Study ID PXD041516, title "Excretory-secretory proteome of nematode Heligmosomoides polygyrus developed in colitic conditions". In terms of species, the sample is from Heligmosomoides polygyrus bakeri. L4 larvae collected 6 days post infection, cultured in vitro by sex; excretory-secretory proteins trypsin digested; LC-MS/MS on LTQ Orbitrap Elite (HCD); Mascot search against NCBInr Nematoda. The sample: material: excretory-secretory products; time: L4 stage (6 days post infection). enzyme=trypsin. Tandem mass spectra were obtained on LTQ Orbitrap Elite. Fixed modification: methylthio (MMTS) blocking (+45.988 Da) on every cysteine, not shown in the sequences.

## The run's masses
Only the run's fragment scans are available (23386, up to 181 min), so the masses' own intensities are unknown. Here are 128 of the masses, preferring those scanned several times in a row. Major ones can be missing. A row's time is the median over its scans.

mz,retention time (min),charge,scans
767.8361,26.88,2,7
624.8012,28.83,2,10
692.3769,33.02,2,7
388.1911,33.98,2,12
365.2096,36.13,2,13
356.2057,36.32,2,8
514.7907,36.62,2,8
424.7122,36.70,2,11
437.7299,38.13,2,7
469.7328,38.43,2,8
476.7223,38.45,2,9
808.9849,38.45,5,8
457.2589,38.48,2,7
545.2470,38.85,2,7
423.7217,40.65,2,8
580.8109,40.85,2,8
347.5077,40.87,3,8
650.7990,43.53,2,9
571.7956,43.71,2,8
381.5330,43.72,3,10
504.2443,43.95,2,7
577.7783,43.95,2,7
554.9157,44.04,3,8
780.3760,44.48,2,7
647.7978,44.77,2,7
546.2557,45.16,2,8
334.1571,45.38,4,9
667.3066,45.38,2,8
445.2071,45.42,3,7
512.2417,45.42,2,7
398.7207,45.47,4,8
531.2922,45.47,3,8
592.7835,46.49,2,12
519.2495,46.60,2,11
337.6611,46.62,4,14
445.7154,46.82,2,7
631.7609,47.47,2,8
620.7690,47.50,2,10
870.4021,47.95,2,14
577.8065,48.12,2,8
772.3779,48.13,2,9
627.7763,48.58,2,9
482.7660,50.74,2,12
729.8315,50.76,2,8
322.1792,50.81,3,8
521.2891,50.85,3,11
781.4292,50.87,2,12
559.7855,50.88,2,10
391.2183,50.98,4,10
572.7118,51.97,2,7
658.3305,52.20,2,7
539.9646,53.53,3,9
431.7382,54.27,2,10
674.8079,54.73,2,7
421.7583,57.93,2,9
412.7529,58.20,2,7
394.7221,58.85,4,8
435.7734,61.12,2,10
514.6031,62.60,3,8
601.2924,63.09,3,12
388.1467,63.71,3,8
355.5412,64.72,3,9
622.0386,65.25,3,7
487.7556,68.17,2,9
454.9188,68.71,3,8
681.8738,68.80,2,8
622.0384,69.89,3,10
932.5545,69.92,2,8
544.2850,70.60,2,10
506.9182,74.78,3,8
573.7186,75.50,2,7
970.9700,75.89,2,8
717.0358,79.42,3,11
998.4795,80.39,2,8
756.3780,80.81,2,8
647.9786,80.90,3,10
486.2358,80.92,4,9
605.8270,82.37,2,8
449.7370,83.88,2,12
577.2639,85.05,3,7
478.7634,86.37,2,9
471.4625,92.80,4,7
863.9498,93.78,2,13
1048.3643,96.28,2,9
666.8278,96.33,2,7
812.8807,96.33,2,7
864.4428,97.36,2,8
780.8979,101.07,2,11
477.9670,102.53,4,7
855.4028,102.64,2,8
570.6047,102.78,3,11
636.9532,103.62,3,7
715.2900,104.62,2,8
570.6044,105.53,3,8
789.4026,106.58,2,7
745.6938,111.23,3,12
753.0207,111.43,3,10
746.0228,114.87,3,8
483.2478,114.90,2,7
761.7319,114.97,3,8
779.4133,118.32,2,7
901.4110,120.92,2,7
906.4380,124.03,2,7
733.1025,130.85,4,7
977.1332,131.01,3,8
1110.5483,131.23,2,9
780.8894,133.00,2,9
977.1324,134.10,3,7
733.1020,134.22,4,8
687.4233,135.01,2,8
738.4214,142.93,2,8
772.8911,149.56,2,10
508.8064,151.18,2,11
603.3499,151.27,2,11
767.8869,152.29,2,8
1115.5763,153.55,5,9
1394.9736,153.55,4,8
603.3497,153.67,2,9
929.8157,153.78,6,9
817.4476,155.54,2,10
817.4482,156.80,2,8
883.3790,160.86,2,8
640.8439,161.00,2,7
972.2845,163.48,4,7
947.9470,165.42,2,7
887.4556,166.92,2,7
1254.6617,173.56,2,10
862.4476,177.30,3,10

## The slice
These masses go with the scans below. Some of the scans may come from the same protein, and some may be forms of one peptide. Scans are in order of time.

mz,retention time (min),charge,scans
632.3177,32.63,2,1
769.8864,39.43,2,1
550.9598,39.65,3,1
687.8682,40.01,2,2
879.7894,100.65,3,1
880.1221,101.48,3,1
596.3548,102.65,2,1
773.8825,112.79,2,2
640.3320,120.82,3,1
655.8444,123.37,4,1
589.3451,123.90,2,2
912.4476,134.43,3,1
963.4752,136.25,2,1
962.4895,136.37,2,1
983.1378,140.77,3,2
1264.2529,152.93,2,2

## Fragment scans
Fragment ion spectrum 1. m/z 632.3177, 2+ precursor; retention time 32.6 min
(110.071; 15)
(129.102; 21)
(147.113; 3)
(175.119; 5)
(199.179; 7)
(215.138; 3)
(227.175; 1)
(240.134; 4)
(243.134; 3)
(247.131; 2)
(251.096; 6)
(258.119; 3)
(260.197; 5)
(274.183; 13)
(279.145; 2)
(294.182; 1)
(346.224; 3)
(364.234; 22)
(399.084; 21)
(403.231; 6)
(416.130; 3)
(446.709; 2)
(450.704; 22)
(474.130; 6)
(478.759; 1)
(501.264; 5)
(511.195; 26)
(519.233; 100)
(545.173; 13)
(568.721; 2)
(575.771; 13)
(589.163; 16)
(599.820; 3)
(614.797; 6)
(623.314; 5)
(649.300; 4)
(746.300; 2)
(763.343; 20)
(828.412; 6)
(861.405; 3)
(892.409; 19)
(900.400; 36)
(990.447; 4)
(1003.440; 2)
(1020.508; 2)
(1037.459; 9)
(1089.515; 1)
Fragment matches: y1-H2O (129.102); y8 (892.409); y8-CH4SO (828.412); y2 (260.197); precursor-CH4SO^2 (599.820); y1 (147.113); a2 (215.138); b2 (243.134); b9 (1003.440); y8^2 (446.709); y9 (1020.508)
Sequences that fit:
1. LEKPASM[+15.9949]DDIK with an M+1 precursor - very weak, 35%
2. LEKP[+15.9949]ASMDDIK with an M+1 precursor - very weak, 5%
These differ only in where the modification sits.

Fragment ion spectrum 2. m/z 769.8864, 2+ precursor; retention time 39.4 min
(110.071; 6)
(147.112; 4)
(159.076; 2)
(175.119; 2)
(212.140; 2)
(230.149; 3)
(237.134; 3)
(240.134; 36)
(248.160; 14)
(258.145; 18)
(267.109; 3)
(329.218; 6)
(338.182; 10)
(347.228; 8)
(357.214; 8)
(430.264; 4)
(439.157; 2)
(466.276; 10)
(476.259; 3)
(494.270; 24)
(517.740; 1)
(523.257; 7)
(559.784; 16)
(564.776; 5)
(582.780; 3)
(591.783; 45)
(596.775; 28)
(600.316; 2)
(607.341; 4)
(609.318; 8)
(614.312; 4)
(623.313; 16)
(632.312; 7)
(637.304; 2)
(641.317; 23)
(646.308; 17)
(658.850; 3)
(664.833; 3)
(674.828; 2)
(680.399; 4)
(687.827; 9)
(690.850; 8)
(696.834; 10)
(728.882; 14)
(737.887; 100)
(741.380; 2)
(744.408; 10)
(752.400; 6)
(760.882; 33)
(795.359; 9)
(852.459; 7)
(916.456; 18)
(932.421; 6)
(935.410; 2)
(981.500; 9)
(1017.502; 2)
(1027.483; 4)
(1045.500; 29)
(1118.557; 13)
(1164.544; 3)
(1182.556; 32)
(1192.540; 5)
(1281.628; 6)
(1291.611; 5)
Fragment matches: precursor-CH4SO^2 (737.887); y10^2 (591.783); b3-H2O (240.134); precursor-H2O^2 (760.882); y10 (1182.556); b10 (1045.500); b11^2 (596.775); b5 (494.270); y11^2 (641.317); b3 (258.145); y8 (916.456); b12^2 (646.308); y10-CH4SO^2 (559.784); b6 (623.313); y2 (248.160); y10-CH4SO (1118.557); y6 (744.408); b13^2 (696.834); a5 (466.276); b13-H2O^2 (687.827); b8 (795.359); y9-CH4SO (981.500); y11-CH4SO^2 (609.318); y3 (347.228); b4 (357.214); y12^2 (690.850); y11-H2O^2 (632.312); y8-CH4SO (852.459); b10^2 (523.257); imm. H (110.071); b9 (932.421); y3-H2O (329.218); y11 (1281.628); b11 (1192.540); b12 (1291.611); y1 (147.112); y5 (607.341); y4-CH4SO (430.264); a3 (230.149); int. VH (237.134); y12-CH4SO^2 (658.850); int. HE (267.109); y10-H2O^2 (582.780); y10-H2O (1164.544); b5-H2O (476.259); y13^2 (741.380); int. HEGD (439.157); b12-H2O^2 (637.304); b2 (159.076)
Sequences that fit:
1. GTVVHEGDHLM[+15.9949]VTK - very strong, 99%

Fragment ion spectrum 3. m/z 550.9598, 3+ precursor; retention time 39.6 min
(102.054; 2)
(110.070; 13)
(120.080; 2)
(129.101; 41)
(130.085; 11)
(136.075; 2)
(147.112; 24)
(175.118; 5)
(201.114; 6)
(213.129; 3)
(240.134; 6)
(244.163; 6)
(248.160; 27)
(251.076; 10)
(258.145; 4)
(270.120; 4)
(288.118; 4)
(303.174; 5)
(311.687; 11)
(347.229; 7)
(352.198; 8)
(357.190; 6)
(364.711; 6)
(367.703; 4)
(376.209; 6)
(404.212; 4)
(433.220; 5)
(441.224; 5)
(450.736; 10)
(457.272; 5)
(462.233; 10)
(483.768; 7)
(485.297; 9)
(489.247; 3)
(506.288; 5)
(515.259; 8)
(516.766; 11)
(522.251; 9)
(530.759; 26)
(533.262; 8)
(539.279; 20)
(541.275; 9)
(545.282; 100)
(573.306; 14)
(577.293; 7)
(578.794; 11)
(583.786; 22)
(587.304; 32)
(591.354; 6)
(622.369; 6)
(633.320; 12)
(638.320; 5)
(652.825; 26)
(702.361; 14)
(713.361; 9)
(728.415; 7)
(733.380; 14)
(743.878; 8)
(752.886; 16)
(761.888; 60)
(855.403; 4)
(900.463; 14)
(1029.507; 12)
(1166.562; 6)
Against scan 2, this peptide measures about 112.10 Da heavier. The peaks in common include scan 2's y1, y2 and y3. Shifted by that mass, divided by the ion's charge: scan 2's b11^2 to 652.825 (b12^2 here), b12^2 to 702.361 (b13^2 here), b13^2 to 752.886 (b14^2 here).
Fragment matches: precursor-NH3^3 (545.282); y14^2 (761.888); y1-H2O (129.101); b11^2 (587.304); y2 (248.160); b12^2 (652.825); b10^2 (530.759); y1 (147.112); y10^2 (583.786); b14^2 (752.886); y13^2 (733.380); y8 (900.463); b13^2 (702.361); imm. H (110.070); y9 (1029.507); y11^2 (633.320); y1-NH3 (130.085); b11-NH3^2 (578.794); b6^2 (311.687); b9^2 (462.233); y8^2 (450.736); b10-NH3^2 (522.251); b14-H2O^2 (743.878); y9^2 (515.259); y6 (728.415); y3 (347.229); int. GTV-H2O (240.134); b7^2 (376.209); y5 (591.354); b6 (622.369); y6^2 (364.711); y10 (1166.562); b6-NH3^2 (303.174); int. GTV (258.145); imm. E (102.054)
Sequences that fit:
1. KGTVVHEGDHLMVTK - very strong, 99%

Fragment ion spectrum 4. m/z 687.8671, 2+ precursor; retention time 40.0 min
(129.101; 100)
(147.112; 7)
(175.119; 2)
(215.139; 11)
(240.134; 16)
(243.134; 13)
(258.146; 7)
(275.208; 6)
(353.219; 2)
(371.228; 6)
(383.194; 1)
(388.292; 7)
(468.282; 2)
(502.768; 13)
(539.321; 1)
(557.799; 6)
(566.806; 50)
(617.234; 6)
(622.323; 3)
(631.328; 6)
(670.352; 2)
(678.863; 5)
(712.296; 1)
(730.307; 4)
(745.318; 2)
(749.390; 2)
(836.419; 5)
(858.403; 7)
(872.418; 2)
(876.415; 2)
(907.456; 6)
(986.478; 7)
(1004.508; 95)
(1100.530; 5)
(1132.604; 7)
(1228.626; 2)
Fragment matches: y1-H2O (129.101); y9 (1004.508); y10^2 (566.806); int. EK-H2O (240.134); b2 (243.134); a2 (215.139); y3 (388.292); int. EK (258.146); y1 (147.112); y10 (1132.604); y2 (275.208); b3 (371.228); y8 (907.456); y10-H2O^2 (557.799); y11^2 (631.328); y7 (836.419); b10 (1100.530); precursor-H2O^2 (678.863); y11-H2O^2 (622.323); b11 (1228.626); y6 (749.390); b3-H2O (353.219); b4 (468.282); b8 (872.418); b5 (539.321)
Sequences that fit:
1. LEKPASMDDIKK - very strong, 99%

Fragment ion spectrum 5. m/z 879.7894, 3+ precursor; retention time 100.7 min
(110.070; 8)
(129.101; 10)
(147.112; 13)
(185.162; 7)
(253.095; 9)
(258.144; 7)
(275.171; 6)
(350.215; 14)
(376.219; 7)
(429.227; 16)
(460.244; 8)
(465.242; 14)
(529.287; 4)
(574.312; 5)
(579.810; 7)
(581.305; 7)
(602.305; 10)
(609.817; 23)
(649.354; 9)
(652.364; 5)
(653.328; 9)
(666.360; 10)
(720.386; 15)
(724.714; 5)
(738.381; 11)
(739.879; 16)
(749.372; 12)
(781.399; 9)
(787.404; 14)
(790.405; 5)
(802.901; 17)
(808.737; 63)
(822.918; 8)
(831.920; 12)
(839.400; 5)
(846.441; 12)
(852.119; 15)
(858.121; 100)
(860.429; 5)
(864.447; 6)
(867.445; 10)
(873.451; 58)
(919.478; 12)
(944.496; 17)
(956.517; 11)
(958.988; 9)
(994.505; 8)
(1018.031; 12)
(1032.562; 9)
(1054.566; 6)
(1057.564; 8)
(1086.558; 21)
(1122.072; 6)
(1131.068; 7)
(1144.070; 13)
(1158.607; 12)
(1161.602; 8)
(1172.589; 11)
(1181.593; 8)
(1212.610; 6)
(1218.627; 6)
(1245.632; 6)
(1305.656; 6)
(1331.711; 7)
Fragment matches: precursor-CH4SO^3 (858.121); y22^3 (808.737); precursor-H2O^3 (873.451); b11^2 (609.817); y20^2 (1086.558); y15^2 (802.901); y18^2 (944.496); y8^2 (429.227); b13^2 (739.879); y7 (720.386); b3 (350.215); b4 (465.242); y21^2 (1144.070); y1 (147.112); b8 (919.478); b15-H2O^2 (831.920); b6 (749.372); y11 (1158.607); y19^2 (1018.031); y14^2 (738.381); b22-H2O^2 (1172.589); y9 (956.517); b5 (602.305); y1-H2O (129.101); b12^2 (666.360); int. HD (253.095); y12^2 (653.328); b14-H2O^2 (781.399); y6 (649.354); b9 (1032.562); b17^2 (958.988); y10 (1057.564); imm. H (110.070); b10 (1161.602); b22^2 (1181.593); b18^2 (994.505); b8^2 (460.244); b21^2 (1131.068); y3 (376.219); b10^2 (581.305); y2-NH3 (258.144); a2 (185.162); b12 (1331.711); y11^2 (579.810); y22^2 (1212.610); b23^2 (1245.632); y2 (275.171); y12 (1305.656); b21-H2O^2 (1122.072); y20-CH4SO^2 (1054.566); b11 (1218.627); a5 (574.312); b14^2 (790.405); y10^2 (529.287)
Sequences that fit:
1. VIHDHFGIIEGLM[+15.9949]TTVHATTATQK with an M+1 precursor - very strong, 99%

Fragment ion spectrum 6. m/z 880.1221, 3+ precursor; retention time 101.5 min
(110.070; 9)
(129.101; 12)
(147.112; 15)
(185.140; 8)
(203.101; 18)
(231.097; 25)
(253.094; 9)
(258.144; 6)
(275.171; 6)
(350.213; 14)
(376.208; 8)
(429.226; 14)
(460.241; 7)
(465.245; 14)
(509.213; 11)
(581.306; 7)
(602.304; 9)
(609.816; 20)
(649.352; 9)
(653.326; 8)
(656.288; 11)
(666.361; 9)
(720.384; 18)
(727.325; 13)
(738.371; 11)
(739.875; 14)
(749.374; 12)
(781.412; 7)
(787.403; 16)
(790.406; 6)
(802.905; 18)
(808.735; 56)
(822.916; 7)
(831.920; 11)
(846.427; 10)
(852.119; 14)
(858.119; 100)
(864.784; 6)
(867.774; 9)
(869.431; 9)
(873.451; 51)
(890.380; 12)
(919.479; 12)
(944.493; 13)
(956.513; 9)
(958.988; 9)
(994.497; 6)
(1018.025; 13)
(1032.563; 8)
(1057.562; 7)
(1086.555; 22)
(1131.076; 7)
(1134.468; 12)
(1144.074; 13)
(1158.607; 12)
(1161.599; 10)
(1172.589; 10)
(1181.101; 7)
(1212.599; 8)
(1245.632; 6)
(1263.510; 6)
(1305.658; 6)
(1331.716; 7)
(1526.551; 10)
Fragment matches: precursor-CH4SO^3 (858.119); y22^3 (808.735); precursor-H2O^3 (873.451); y20^2 (1086.555); b11^2 (609.816); y7 (720.384); int. TT (203.101); y15^2 (802.905); y1 (147.112); b4 (465.245); y8^2 (429.226); b3 (350.213); b13^2 (739.875); y19^2 (1018.025); y18^2 (944.493); y21^2 (1144.074); y11 (1158.607); b8 (919.479); y1-H2O (129.101); b6 (749.374); y14^2 (738.371); b15-H2O^2 (831.920); y23^3 (846.427); b10 (1161.599); b22-H2O^2 (1172.589); b12^2 (666.361); y9 (956.513); imm. H (110.070); y6 (649.352); b17^2 (958.988); b5 (602.304); int. HD (253.094); b9 (1032.563); y12^2 (653.326); y22^2 (1212.599); b21^2 (1131.076); b10^2 (581.306); y10 (1057.562); b8^2 (460.241); b12 (1331.716); b23^2 (1245.632); y2-NH3 (258.144); b14^2 (790.406); b18^2 (994.497); y12 (1305.658); y2 (275.171)
Sequences that fit:
1. VIHDHFGIIEGLM[+15.9949]TTVHATTATQK with an M+2 precursor - very strong, 99%

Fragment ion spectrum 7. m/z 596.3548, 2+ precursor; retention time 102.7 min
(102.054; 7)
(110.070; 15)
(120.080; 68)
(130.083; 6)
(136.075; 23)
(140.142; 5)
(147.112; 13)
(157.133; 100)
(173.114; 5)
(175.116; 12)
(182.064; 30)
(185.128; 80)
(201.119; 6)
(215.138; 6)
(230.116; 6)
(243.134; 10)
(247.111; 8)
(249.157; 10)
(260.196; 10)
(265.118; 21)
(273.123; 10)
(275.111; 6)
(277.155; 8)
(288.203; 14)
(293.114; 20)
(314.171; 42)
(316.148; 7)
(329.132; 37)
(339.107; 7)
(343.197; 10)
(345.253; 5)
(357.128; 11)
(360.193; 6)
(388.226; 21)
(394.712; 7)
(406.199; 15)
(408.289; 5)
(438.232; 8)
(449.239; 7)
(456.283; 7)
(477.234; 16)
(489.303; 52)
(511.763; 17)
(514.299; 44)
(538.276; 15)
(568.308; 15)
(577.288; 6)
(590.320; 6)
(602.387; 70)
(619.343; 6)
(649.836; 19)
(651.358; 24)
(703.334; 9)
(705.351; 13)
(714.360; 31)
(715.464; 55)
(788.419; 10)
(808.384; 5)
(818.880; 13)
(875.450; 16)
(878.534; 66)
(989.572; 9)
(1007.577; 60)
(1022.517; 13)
Fragment matches: a2 (157.133); b2 (185.128); y5 (602.387); y7 (878.534); y8 (1007.577); y6 (715.464); y4 (489.303); b3 (314.171); imm. Y (136.075); int. EY-CO (265.118); int. EY (293.114); b4 (477.234); int. LEY (406.199); y1 (147.112); int. ITQ (343.197); y2 (260.196); int. LE (243.134); y8-H2O (989.572); int. YI (277.155); a4 (449.239); imm. E (102.054); int. IITQ (456.283); int. IT (215.138); b5 (590.320)
Sequences that fit:
1. ALEYIITQIK - very strong, 99%

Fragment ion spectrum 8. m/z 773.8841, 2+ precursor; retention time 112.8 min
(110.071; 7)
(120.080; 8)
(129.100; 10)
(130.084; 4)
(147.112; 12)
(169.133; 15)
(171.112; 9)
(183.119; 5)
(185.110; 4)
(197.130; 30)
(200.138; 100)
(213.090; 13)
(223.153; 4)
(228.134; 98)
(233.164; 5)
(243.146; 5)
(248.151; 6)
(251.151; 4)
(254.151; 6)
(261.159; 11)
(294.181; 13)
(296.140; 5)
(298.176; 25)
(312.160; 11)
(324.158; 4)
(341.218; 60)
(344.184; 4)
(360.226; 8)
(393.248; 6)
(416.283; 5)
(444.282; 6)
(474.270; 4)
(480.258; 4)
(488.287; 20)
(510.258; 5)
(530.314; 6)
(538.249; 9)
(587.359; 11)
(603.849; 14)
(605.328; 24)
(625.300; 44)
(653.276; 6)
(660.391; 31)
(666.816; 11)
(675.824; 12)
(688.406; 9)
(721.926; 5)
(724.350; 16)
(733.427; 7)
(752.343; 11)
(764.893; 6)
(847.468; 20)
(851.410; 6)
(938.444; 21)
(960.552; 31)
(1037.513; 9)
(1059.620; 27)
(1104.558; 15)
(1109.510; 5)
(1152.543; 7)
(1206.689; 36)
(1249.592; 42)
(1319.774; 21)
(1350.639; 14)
Fragment matches: y11^2 (625.300); y11 (1249.592); b2 (197.130); b3 (298.176); y8 (938.444); y13^2 (724.350); a2 (169.133); y12 (1350.639); y12^2 (675.824); y6 (752.343); y12-H2O^2 (666.816); y4 (538.249); y9 (1037.513); y10 (1152.543); y7 (851.410); y5 (653.276); b5 (510.258)
Sequences that fit:
1. VPTPDVSVVDLTCR - very strong, 99%

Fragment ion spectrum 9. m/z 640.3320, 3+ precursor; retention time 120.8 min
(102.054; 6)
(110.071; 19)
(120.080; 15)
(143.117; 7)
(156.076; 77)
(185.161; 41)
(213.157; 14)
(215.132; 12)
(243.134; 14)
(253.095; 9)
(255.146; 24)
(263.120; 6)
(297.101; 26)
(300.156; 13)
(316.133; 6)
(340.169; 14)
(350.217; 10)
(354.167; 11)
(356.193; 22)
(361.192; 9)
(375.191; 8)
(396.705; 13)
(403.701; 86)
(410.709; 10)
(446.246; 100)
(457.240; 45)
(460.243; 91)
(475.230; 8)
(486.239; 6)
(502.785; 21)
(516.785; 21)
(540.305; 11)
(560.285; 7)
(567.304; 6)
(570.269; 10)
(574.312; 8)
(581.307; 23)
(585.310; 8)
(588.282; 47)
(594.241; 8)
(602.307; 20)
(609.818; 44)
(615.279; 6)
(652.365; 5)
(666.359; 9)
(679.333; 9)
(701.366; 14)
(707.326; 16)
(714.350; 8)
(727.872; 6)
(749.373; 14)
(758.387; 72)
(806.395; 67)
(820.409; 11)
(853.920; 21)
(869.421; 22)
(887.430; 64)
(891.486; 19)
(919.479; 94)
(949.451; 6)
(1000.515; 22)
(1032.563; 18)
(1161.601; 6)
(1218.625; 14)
Fragment matches: b8 (919.479); b8^2 (460.243); b7^2 (403.701); y1 (156.076); y7 (758.387); b7 (806.395); y8 (887.430); y5 (588.282); y4 (457.240); b11^2 (609.818); y2 (255.146); b10^2 (581.307); y3 (356.193); y9 (1000.515); y8-H2O (869.421); b9^2 (516.785); y15^2 (853.920); b5 (602.307); imm. H (110.071); a8 (891.486); b9 (1032.563); imm. F (120.080); y6 (701.366); b11 (1218.625); int. IE (243.134); b2 (213.157); b6 (749.373); int. IEG (300.156); b3 (350.217); y5-H2O (570.269); b12^2 (666.359); int. HD (253.095); a5 (574.312); b6^2 (375.191); imm. E (102.054); y13^2 (727.872); b10 (1161.601)
Sequences that fit:
1. VIHDHFGIIEGLMTTVH - very strong, 99%

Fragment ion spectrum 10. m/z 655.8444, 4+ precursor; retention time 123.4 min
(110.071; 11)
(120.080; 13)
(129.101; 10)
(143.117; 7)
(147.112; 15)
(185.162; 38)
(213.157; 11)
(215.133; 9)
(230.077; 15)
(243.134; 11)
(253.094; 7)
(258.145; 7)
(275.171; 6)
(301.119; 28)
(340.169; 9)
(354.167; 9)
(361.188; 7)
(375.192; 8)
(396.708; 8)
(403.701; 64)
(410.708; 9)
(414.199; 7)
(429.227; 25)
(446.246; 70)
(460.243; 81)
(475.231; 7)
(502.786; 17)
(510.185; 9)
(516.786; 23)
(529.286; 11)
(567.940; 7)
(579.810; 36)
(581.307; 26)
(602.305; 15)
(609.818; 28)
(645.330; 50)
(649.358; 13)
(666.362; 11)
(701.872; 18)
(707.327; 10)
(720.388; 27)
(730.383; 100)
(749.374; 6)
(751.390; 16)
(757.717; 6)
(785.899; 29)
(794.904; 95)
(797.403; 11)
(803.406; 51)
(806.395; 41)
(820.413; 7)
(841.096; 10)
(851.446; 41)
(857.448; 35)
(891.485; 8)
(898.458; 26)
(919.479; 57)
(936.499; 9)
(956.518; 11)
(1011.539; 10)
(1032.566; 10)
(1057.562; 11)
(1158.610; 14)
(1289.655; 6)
Compared with scan 9, this peptide measures about 701.37 Da heavier. The peaks in common include that scan's b7^2, b8, b8^2, b9, b9^2, b10^2, b11^2 and b12^2. Moved by the same mass: that scan's y1 to 857.448 (y8 here), y2 to 956.518 (y9 here), y3 to 1057.562 (y10 here), y4 to 1158.610 (y11 here), y5 to 1289.655 (y12 here).
Fragment matches: y14^2 (730.383); y15^2 (794.904); b8^2 (460.243); b7^2 (403.701); b8 (919.479); y22^3 (803.406); y12^2 (645.330); b7 (806.395); y16^2 (851.446); a2 (185.162); y11^2 (579.810); y8 (857.448); y15-H2O^2 (785.899); b11^2 (609.818); y7 (720.388); b10^2 (581.307); y8^2 (429.227); b9^2 (516.786); y13^2 (701.872); b5 (602.305); y1 (147.112); y11 (1158.610); imm. F (120.080); y6 (649.358); b2 (213.157); b12^2 (666.362); y10 (1057.562); y10^2 (529.286); int. IE (243.134); y9 (956.518); imm. H (110.071); b9 (1032.566); y23^3 (841.096); y1-H2O (129.101); y18^2 (936.499); b6^2 (375.192); a8 (891.485); int. HD (253.094); y2-NH3 (258.145); b6 (749.374); y2 (275.171); y21^3 (757.717); y12 (1289.655)
Sequences that fit:
1. VIHDHFGIIEGLMTTVHATTATQK - very strong, 99%

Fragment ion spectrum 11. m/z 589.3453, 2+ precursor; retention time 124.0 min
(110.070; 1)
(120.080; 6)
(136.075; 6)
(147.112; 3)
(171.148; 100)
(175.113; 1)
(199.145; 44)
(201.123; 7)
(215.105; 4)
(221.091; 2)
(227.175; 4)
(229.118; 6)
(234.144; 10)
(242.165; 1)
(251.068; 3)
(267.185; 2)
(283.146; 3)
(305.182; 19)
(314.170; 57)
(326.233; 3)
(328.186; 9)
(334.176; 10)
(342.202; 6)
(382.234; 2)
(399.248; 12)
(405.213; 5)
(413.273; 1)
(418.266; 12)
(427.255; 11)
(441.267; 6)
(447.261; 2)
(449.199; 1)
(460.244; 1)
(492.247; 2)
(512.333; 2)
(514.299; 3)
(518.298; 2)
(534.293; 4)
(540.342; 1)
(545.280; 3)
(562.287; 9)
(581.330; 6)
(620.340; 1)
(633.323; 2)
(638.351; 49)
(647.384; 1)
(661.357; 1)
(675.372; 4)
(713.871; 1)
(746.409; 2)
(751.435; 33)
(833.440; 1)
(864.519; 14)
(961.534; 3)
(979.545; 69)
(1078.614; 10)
Fragment matches: a2 (171.148); y9 (979.545); b3 (314.170); y6 (638.351); b2 (199.145); y7 (751.435); y3 (305.182); y8 (864.519); y4 (418.266); b4 (427.255); y2 (234.144); int. LGY (334.176); y10 (1078.614); int. VDL (328.186); int. DL-CO (201.123); int. DLL (342.202); int. DL (229.118); y5 (581.330); int. VDLL (441.267); imm. Y (136.075); int. GYIA (405.213); int. LL (227.175); y1 (147.112); y9-H2O (961.534); int. LLGY (447.261); int. GY (221.091); b5 (540.342); y6-H2O (620.340)
Sequences that fit:
1. VVDLLGYIASK - very strong, 99%

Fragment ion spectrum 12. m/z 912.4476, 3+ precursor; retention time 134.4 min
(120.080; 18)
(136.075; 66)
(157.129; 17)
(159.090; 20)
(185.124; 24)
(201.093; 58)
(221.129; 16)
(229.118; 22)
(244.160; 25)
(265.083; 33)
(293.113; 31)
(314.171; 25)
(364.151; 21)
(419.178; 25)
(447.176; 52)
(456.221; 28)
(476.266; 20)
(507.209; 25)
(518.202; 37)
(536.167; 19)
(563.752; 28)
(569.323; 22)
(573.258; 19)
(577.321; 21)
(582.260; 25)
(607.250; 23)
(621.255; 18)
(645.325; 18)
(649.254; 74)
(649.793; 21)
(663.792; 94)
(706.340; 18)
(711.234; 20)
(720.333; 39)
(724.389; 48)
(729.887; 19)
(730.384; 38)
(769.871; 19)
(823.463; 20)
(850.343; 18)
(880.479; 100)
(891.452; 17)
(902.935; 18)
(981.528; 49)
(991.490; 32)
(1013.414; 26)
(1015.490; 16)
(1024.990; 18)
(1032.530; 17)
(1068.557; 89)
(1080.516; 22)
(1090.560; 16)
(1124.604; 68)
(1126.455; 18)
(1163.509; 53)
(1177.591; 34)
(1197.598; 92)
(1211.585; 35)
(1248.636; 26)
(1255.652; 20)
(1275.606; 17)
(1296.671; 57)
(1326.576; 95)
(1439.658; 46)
Fragment matches: y8 (880.479); b12 (1326.576); b12^2 (663.792); y11 (1197.598); y10 (1068.557); imm. Y (136.075); y12 (1296.671); b11 (1163.509); y9 (981.528); y6 (724.389); b13 (1439.658); b13^2 (720.333); y22^2 (1211.585); int. EY (293.113); b3 (314.171); b11^2 (582.260); int. VE (229.118); y5 (577.321); int. AEY (364.151); y7 (823.463); y4 (476.266); imm. W (159.090); b11-H2O^2 (573.258); b14^2 (769.871); imm. F (120.080)
Sequences that fit:
1. AEIPWGHDGAEYIVESTGVFTTVEK - very strong, 99%

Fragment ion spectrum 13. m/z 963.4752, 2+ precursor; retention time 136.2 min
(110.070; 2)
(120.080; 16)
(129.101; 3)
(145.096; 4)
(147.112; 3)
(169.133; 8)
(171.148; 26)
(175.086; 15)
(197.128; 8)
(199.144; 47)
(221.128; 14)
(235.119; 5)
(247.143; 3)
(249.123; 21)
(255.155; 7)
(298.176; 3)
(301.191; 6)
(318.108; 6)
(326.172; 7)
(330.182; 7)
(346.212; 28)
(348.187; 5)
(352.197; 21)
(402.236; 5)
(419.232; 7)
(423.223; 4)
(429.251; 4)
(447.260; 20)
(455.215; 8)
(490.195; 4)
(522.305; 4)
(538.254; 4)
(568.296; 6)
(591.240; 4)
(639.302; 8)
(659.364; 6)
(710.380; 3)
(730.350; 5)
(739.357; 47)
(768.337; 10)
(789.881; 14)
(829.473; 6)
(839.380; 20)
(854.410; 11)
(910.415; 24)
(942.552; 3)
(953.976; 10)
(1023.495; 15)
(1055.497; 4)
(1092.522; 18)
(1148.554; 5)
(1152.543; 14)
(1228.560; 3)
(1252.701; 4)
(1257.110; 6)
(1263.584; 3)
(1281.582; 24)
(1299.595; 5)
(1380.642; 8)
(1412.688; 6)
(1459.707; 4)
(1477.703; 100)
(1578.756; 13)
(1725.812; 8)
Fragment matches: y13 (1477.703); y13^2 (739.357); b2 (199.144); b3 (346.212); a2 (171.148); y11 (1281.582); y8 (910.415); int. FT (249.123); b4 (447.260); y7 (839.380); imm. F (120.080); y9 (1023.495); y14^2 (789.881); y10 (1152.543); int. FT-CO (221.128); y14 (1578.756); y15-H2O^2 (854.410); y6 (768.337); precursor-NH3^2 (953.976); y12 (1380.642); int. PV-CO (169.133); y15 (1725.812); y5 (639.302); int. PVEE (455.215); int. PV (197.128); int. PVE (326.172); int. PVEEL (568.296); y13-H2O^2 (730.350); b4-H2O (429.251); y3 (423.223); y4 (538.254); y13-H2O (1459.707); y11-H2O (1263.584); int. VF (247.143); y1 (147.112); int. TPV (298.176); y1-H2O (129.101)
Sequences that fit:
1. VVFTPVEELAAETDFEK with an M+2 precursor - strong, 90%

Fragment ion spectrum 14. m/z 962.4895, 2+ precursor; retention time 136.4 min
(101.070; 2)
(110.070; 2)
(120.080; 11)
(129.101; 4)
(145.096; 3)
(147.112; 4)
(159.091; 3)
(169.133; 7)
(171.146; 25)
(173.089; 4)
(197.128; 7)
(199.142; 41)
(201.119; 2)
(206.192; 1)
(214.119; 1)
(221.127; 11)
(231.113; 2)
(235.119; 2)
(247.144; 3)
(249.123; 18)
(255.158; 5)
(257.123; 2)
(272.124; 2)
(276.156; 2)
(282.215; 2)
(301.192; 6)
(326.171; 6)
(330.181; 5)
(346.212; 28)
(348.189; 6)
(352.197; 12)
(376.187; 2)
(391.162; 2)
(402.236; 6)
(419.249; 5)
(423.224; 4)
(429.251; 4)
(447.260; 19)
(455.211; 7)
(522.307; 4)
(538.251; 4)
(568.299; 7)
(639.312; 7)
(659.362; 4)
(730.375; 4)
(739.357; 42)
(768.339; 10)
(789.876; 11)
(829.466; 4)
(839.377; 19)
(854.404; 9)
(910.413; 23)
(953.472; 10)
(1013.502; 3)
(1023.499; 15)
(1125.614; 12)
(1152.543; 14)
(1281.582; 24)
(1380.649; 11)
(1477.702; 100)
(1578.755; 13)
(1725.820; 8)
Fragment matches: y13 (1477.702); y13^2 (739.357); b2 (199.142); b3 (346.212); y11 (1281.582); y8 (910.413); b4 (447.260); y7 (839.377); int. FT (249.123); y9 (1023.499); y10 (1152.543); y14 (1578.755); imm. F (120.080); int. FT-CO (221.127); y14^2 (789.876); y12 (1380.649); y6 (768.339); precursor-H2O^2 (953.472); y15-H2O^2 (854.404); y15 (1725.820); int. PVEE (455.211); int. PV-CO (169.133); int. PV (197.128); int. PVEEL (568.299); int. PVE (326.171); int. VFT (348.189); int. VFT-H2O (330.181); b4-H2O (429.251); y1 (147.112); y4 (538.251); y3 (423.224); y1-H2O (129.101); int. VF (247.144); y2 (276.156); int. FT-H2O (231.113); int. AAE (272.124)
Sequences that fit:
1. VVFTPVEELAAETDFEK - strong, 90%

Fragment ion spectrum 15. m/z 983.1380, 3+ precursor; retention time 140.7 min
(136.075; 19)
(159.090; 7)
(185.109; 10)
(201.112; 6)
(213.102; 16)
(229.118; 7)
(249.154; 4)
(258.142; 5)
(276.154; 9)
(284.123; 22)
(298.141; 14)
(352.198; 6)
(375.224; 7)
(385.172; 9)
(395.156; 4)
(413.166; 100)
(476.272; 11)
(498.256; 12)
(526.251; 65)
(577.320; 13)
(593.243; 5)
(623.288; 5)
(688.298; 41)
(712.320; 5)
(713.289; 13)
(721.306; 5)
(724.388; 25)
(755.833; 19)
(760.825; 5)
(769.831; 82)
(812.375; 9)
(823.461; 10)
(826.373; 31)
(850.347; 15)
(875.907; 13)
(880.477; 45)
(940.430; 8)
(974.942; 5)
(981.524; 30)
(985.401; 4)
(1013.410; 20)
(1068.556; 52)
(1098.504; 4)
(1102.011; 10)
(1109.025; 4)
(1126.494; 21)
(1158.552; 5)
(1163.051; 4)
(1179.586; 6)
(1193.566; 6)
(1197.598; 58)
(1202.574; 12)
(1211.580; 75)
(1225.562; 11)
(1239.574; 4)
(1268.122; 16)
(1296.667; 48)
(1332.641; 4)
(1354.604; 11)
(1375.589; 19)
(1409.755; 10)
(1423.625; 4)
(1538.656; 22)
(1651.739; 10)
Compared with scan 12, the neutral mass is about 212.07 Da heavier. Shared peaks include that scan's y6, y7, y8, y9, y10, y11, y12 and y22^2. Shifted by that mass, divided by the ion's charge: that scan's b3 to 526.251 (b5 here), b11 to 1375.589 (b13 here), b11^2 to 688.298 (b13^2 here), b12 to 1538.656 (b14 here), b12^2 to 769.831 (b14^2 here).
Fragment matches: b4 (413.166); b14^2 (769.831); y22^2 (1211.580); b5 (526.251); y11 (1197.598); y10 (1068.556); y12 (1296.667); y8 (880.477); b13^2 (688.298); b15^2 (826.373); y9 (981.524); y6 (724.388); b14 (1538.656); b3 (284.123); imm. Y (136.075); b13 (1375.589); y23^2 (1268.122); int. PAE (298.141); b16^2 (875.907); y5 (577.320); a5 (498.256); y22-H2O^2 (1202.574); y4 (476.272); y13 (1409.755); y7 (823.461); b15 (1651.739); y2 (276.154); a4 (385.172); b17^2 (940.430); int. VE (229.118); y3 (375.224); imm. W (159.090); y11-H2O (1179.586); b14-H2O^2 (760.825); y2-H2O (258.142); int. PWGHD (593.243); b18-H2O^2 (974.942); b4-H2O (395.156); y24^2 (1332.641); y21^2 (1163.051)
Sequences that fit:
1. DPAEIPWGHDGAEYIVESTGVFTTVEK - very strong, 99%

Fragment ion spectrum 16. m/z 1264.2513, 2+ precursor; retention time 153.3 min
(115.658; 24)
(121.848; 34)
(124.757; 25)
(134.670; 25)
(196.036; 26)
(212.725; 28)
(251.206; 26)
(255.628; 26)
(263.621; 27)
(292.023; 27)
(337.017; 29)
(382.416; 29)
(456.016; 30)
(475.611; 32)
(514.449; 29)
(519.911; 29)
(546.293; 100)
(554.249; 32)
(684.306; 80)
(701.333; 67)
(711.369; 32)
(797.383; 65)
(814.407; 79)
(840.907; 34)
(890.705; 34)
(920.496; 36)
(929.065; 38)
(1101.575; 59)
Fragment matches: -
Sequences that fit: unassigned

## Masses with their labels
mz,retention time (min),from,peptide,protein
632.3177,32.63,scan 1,LEKPASM[+15.9949]DDIK with an M+1 precursor (only a guess),"Glyceraldehyde-3-phosphate dehydrogenase (A0A3P7XJP6), if the peptide is right"
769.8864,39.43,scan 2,GTVVHEGDHLM[+15.9949]VTK,Glyceraldehyde-3-phosphate dehydrogenase (A0A3P7XJP6)
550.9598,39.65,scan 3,KGTVVHEGDHLMVTK,Glyceraldehyde-3-phosphate dehydrogenase (A0A3P7XJP6)
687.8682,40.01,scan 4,LEKPASMDDIKK,Glyceraldehyde-3-phosphate dehydrogenase (A0A3P7XJP6)
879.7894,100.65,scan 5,VIHDHFGIIEGLM[+15.9949]TTVHATTATQK with an M+1 precursor,Glyceraldehyde-3-phosphate dehydrogenase (A0A3P7XJP6)
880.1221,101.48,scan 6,VIHDHFGIIEGLM[+15.9949]TTVHATTATQK with an M+2 precursor,Glyceraldehyde-3-phosphate dehydrogenase (A0A3P7XJP6)
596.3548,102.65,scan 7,ALEYIITQIK,ATP-dependent 6-phosphofructokinase (A0A3P7X2Z7)
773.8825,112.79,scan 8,VPTPDVSVVDLTCR,Glyceraldehyde-3-phosphate dehydrogenase (A0A3P7XJP6)
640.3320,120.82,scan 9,VIHDHFGIIEGLMTTVH,Glyceraldehyde-3-phosphate dehydrogenase (A0A3P7XJP6)
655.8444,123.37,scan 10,VIHDHFGIIEGLMTTVHATTATQK,Glyceraldehyde-3-phosphate dehydrogenase (A0A3P7XJP6)
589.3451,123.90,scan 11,VVDLLGYIASK,Glyceraldehyde-3-phosphate dehydrogenase (A0A3P7XJP6)
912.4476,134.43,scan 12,AEIPWGHDGAEYIVESTGVFTTVEK,Glyceraldehyde-3-phosphate dehydrogenase (A0A3P7XJP6)
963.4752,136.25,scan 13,VVFTPVEELAAETDFEK with an M+2 precursor,ATP-dependent 6-phosphofructokinase (A0A3P7X2Z7)
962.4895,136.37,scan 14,VVFTPVEELAAETDFEK,ATP-dependent 6-phosphofructokinase (A0A3P7X2Z7)
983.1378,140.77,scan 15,DPAEIPWGHDGAEYIVESTGVFTTVEK,Glyceraldehyde-3-phosphate dehydrogenase (A0A3P7XJP6)
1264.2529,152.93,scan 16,not assigned,-

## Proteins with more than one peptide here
- Scans 2, 3, 4, 5, 6, 8, 9, 10, 11, 12 and 15: 9 peptides of Glyceraldehyde-3-phosphate dehydrogenase (HPBE_LOCUS4042, A0A3P7XJP6). These scans cover residues 57-71, 86-112, 169-192, 241-266 and 330-340 of its 341 residues. Scan 1 may belong here too.
- Scans 7, 13 and 14: 2 peptides of ATP-dependent 6-phosphofructokinase (HPBE_LOCUS6200, A0A3P7X2Z7). These scans cover residues 735-744 and 770-786 of its 823 residues.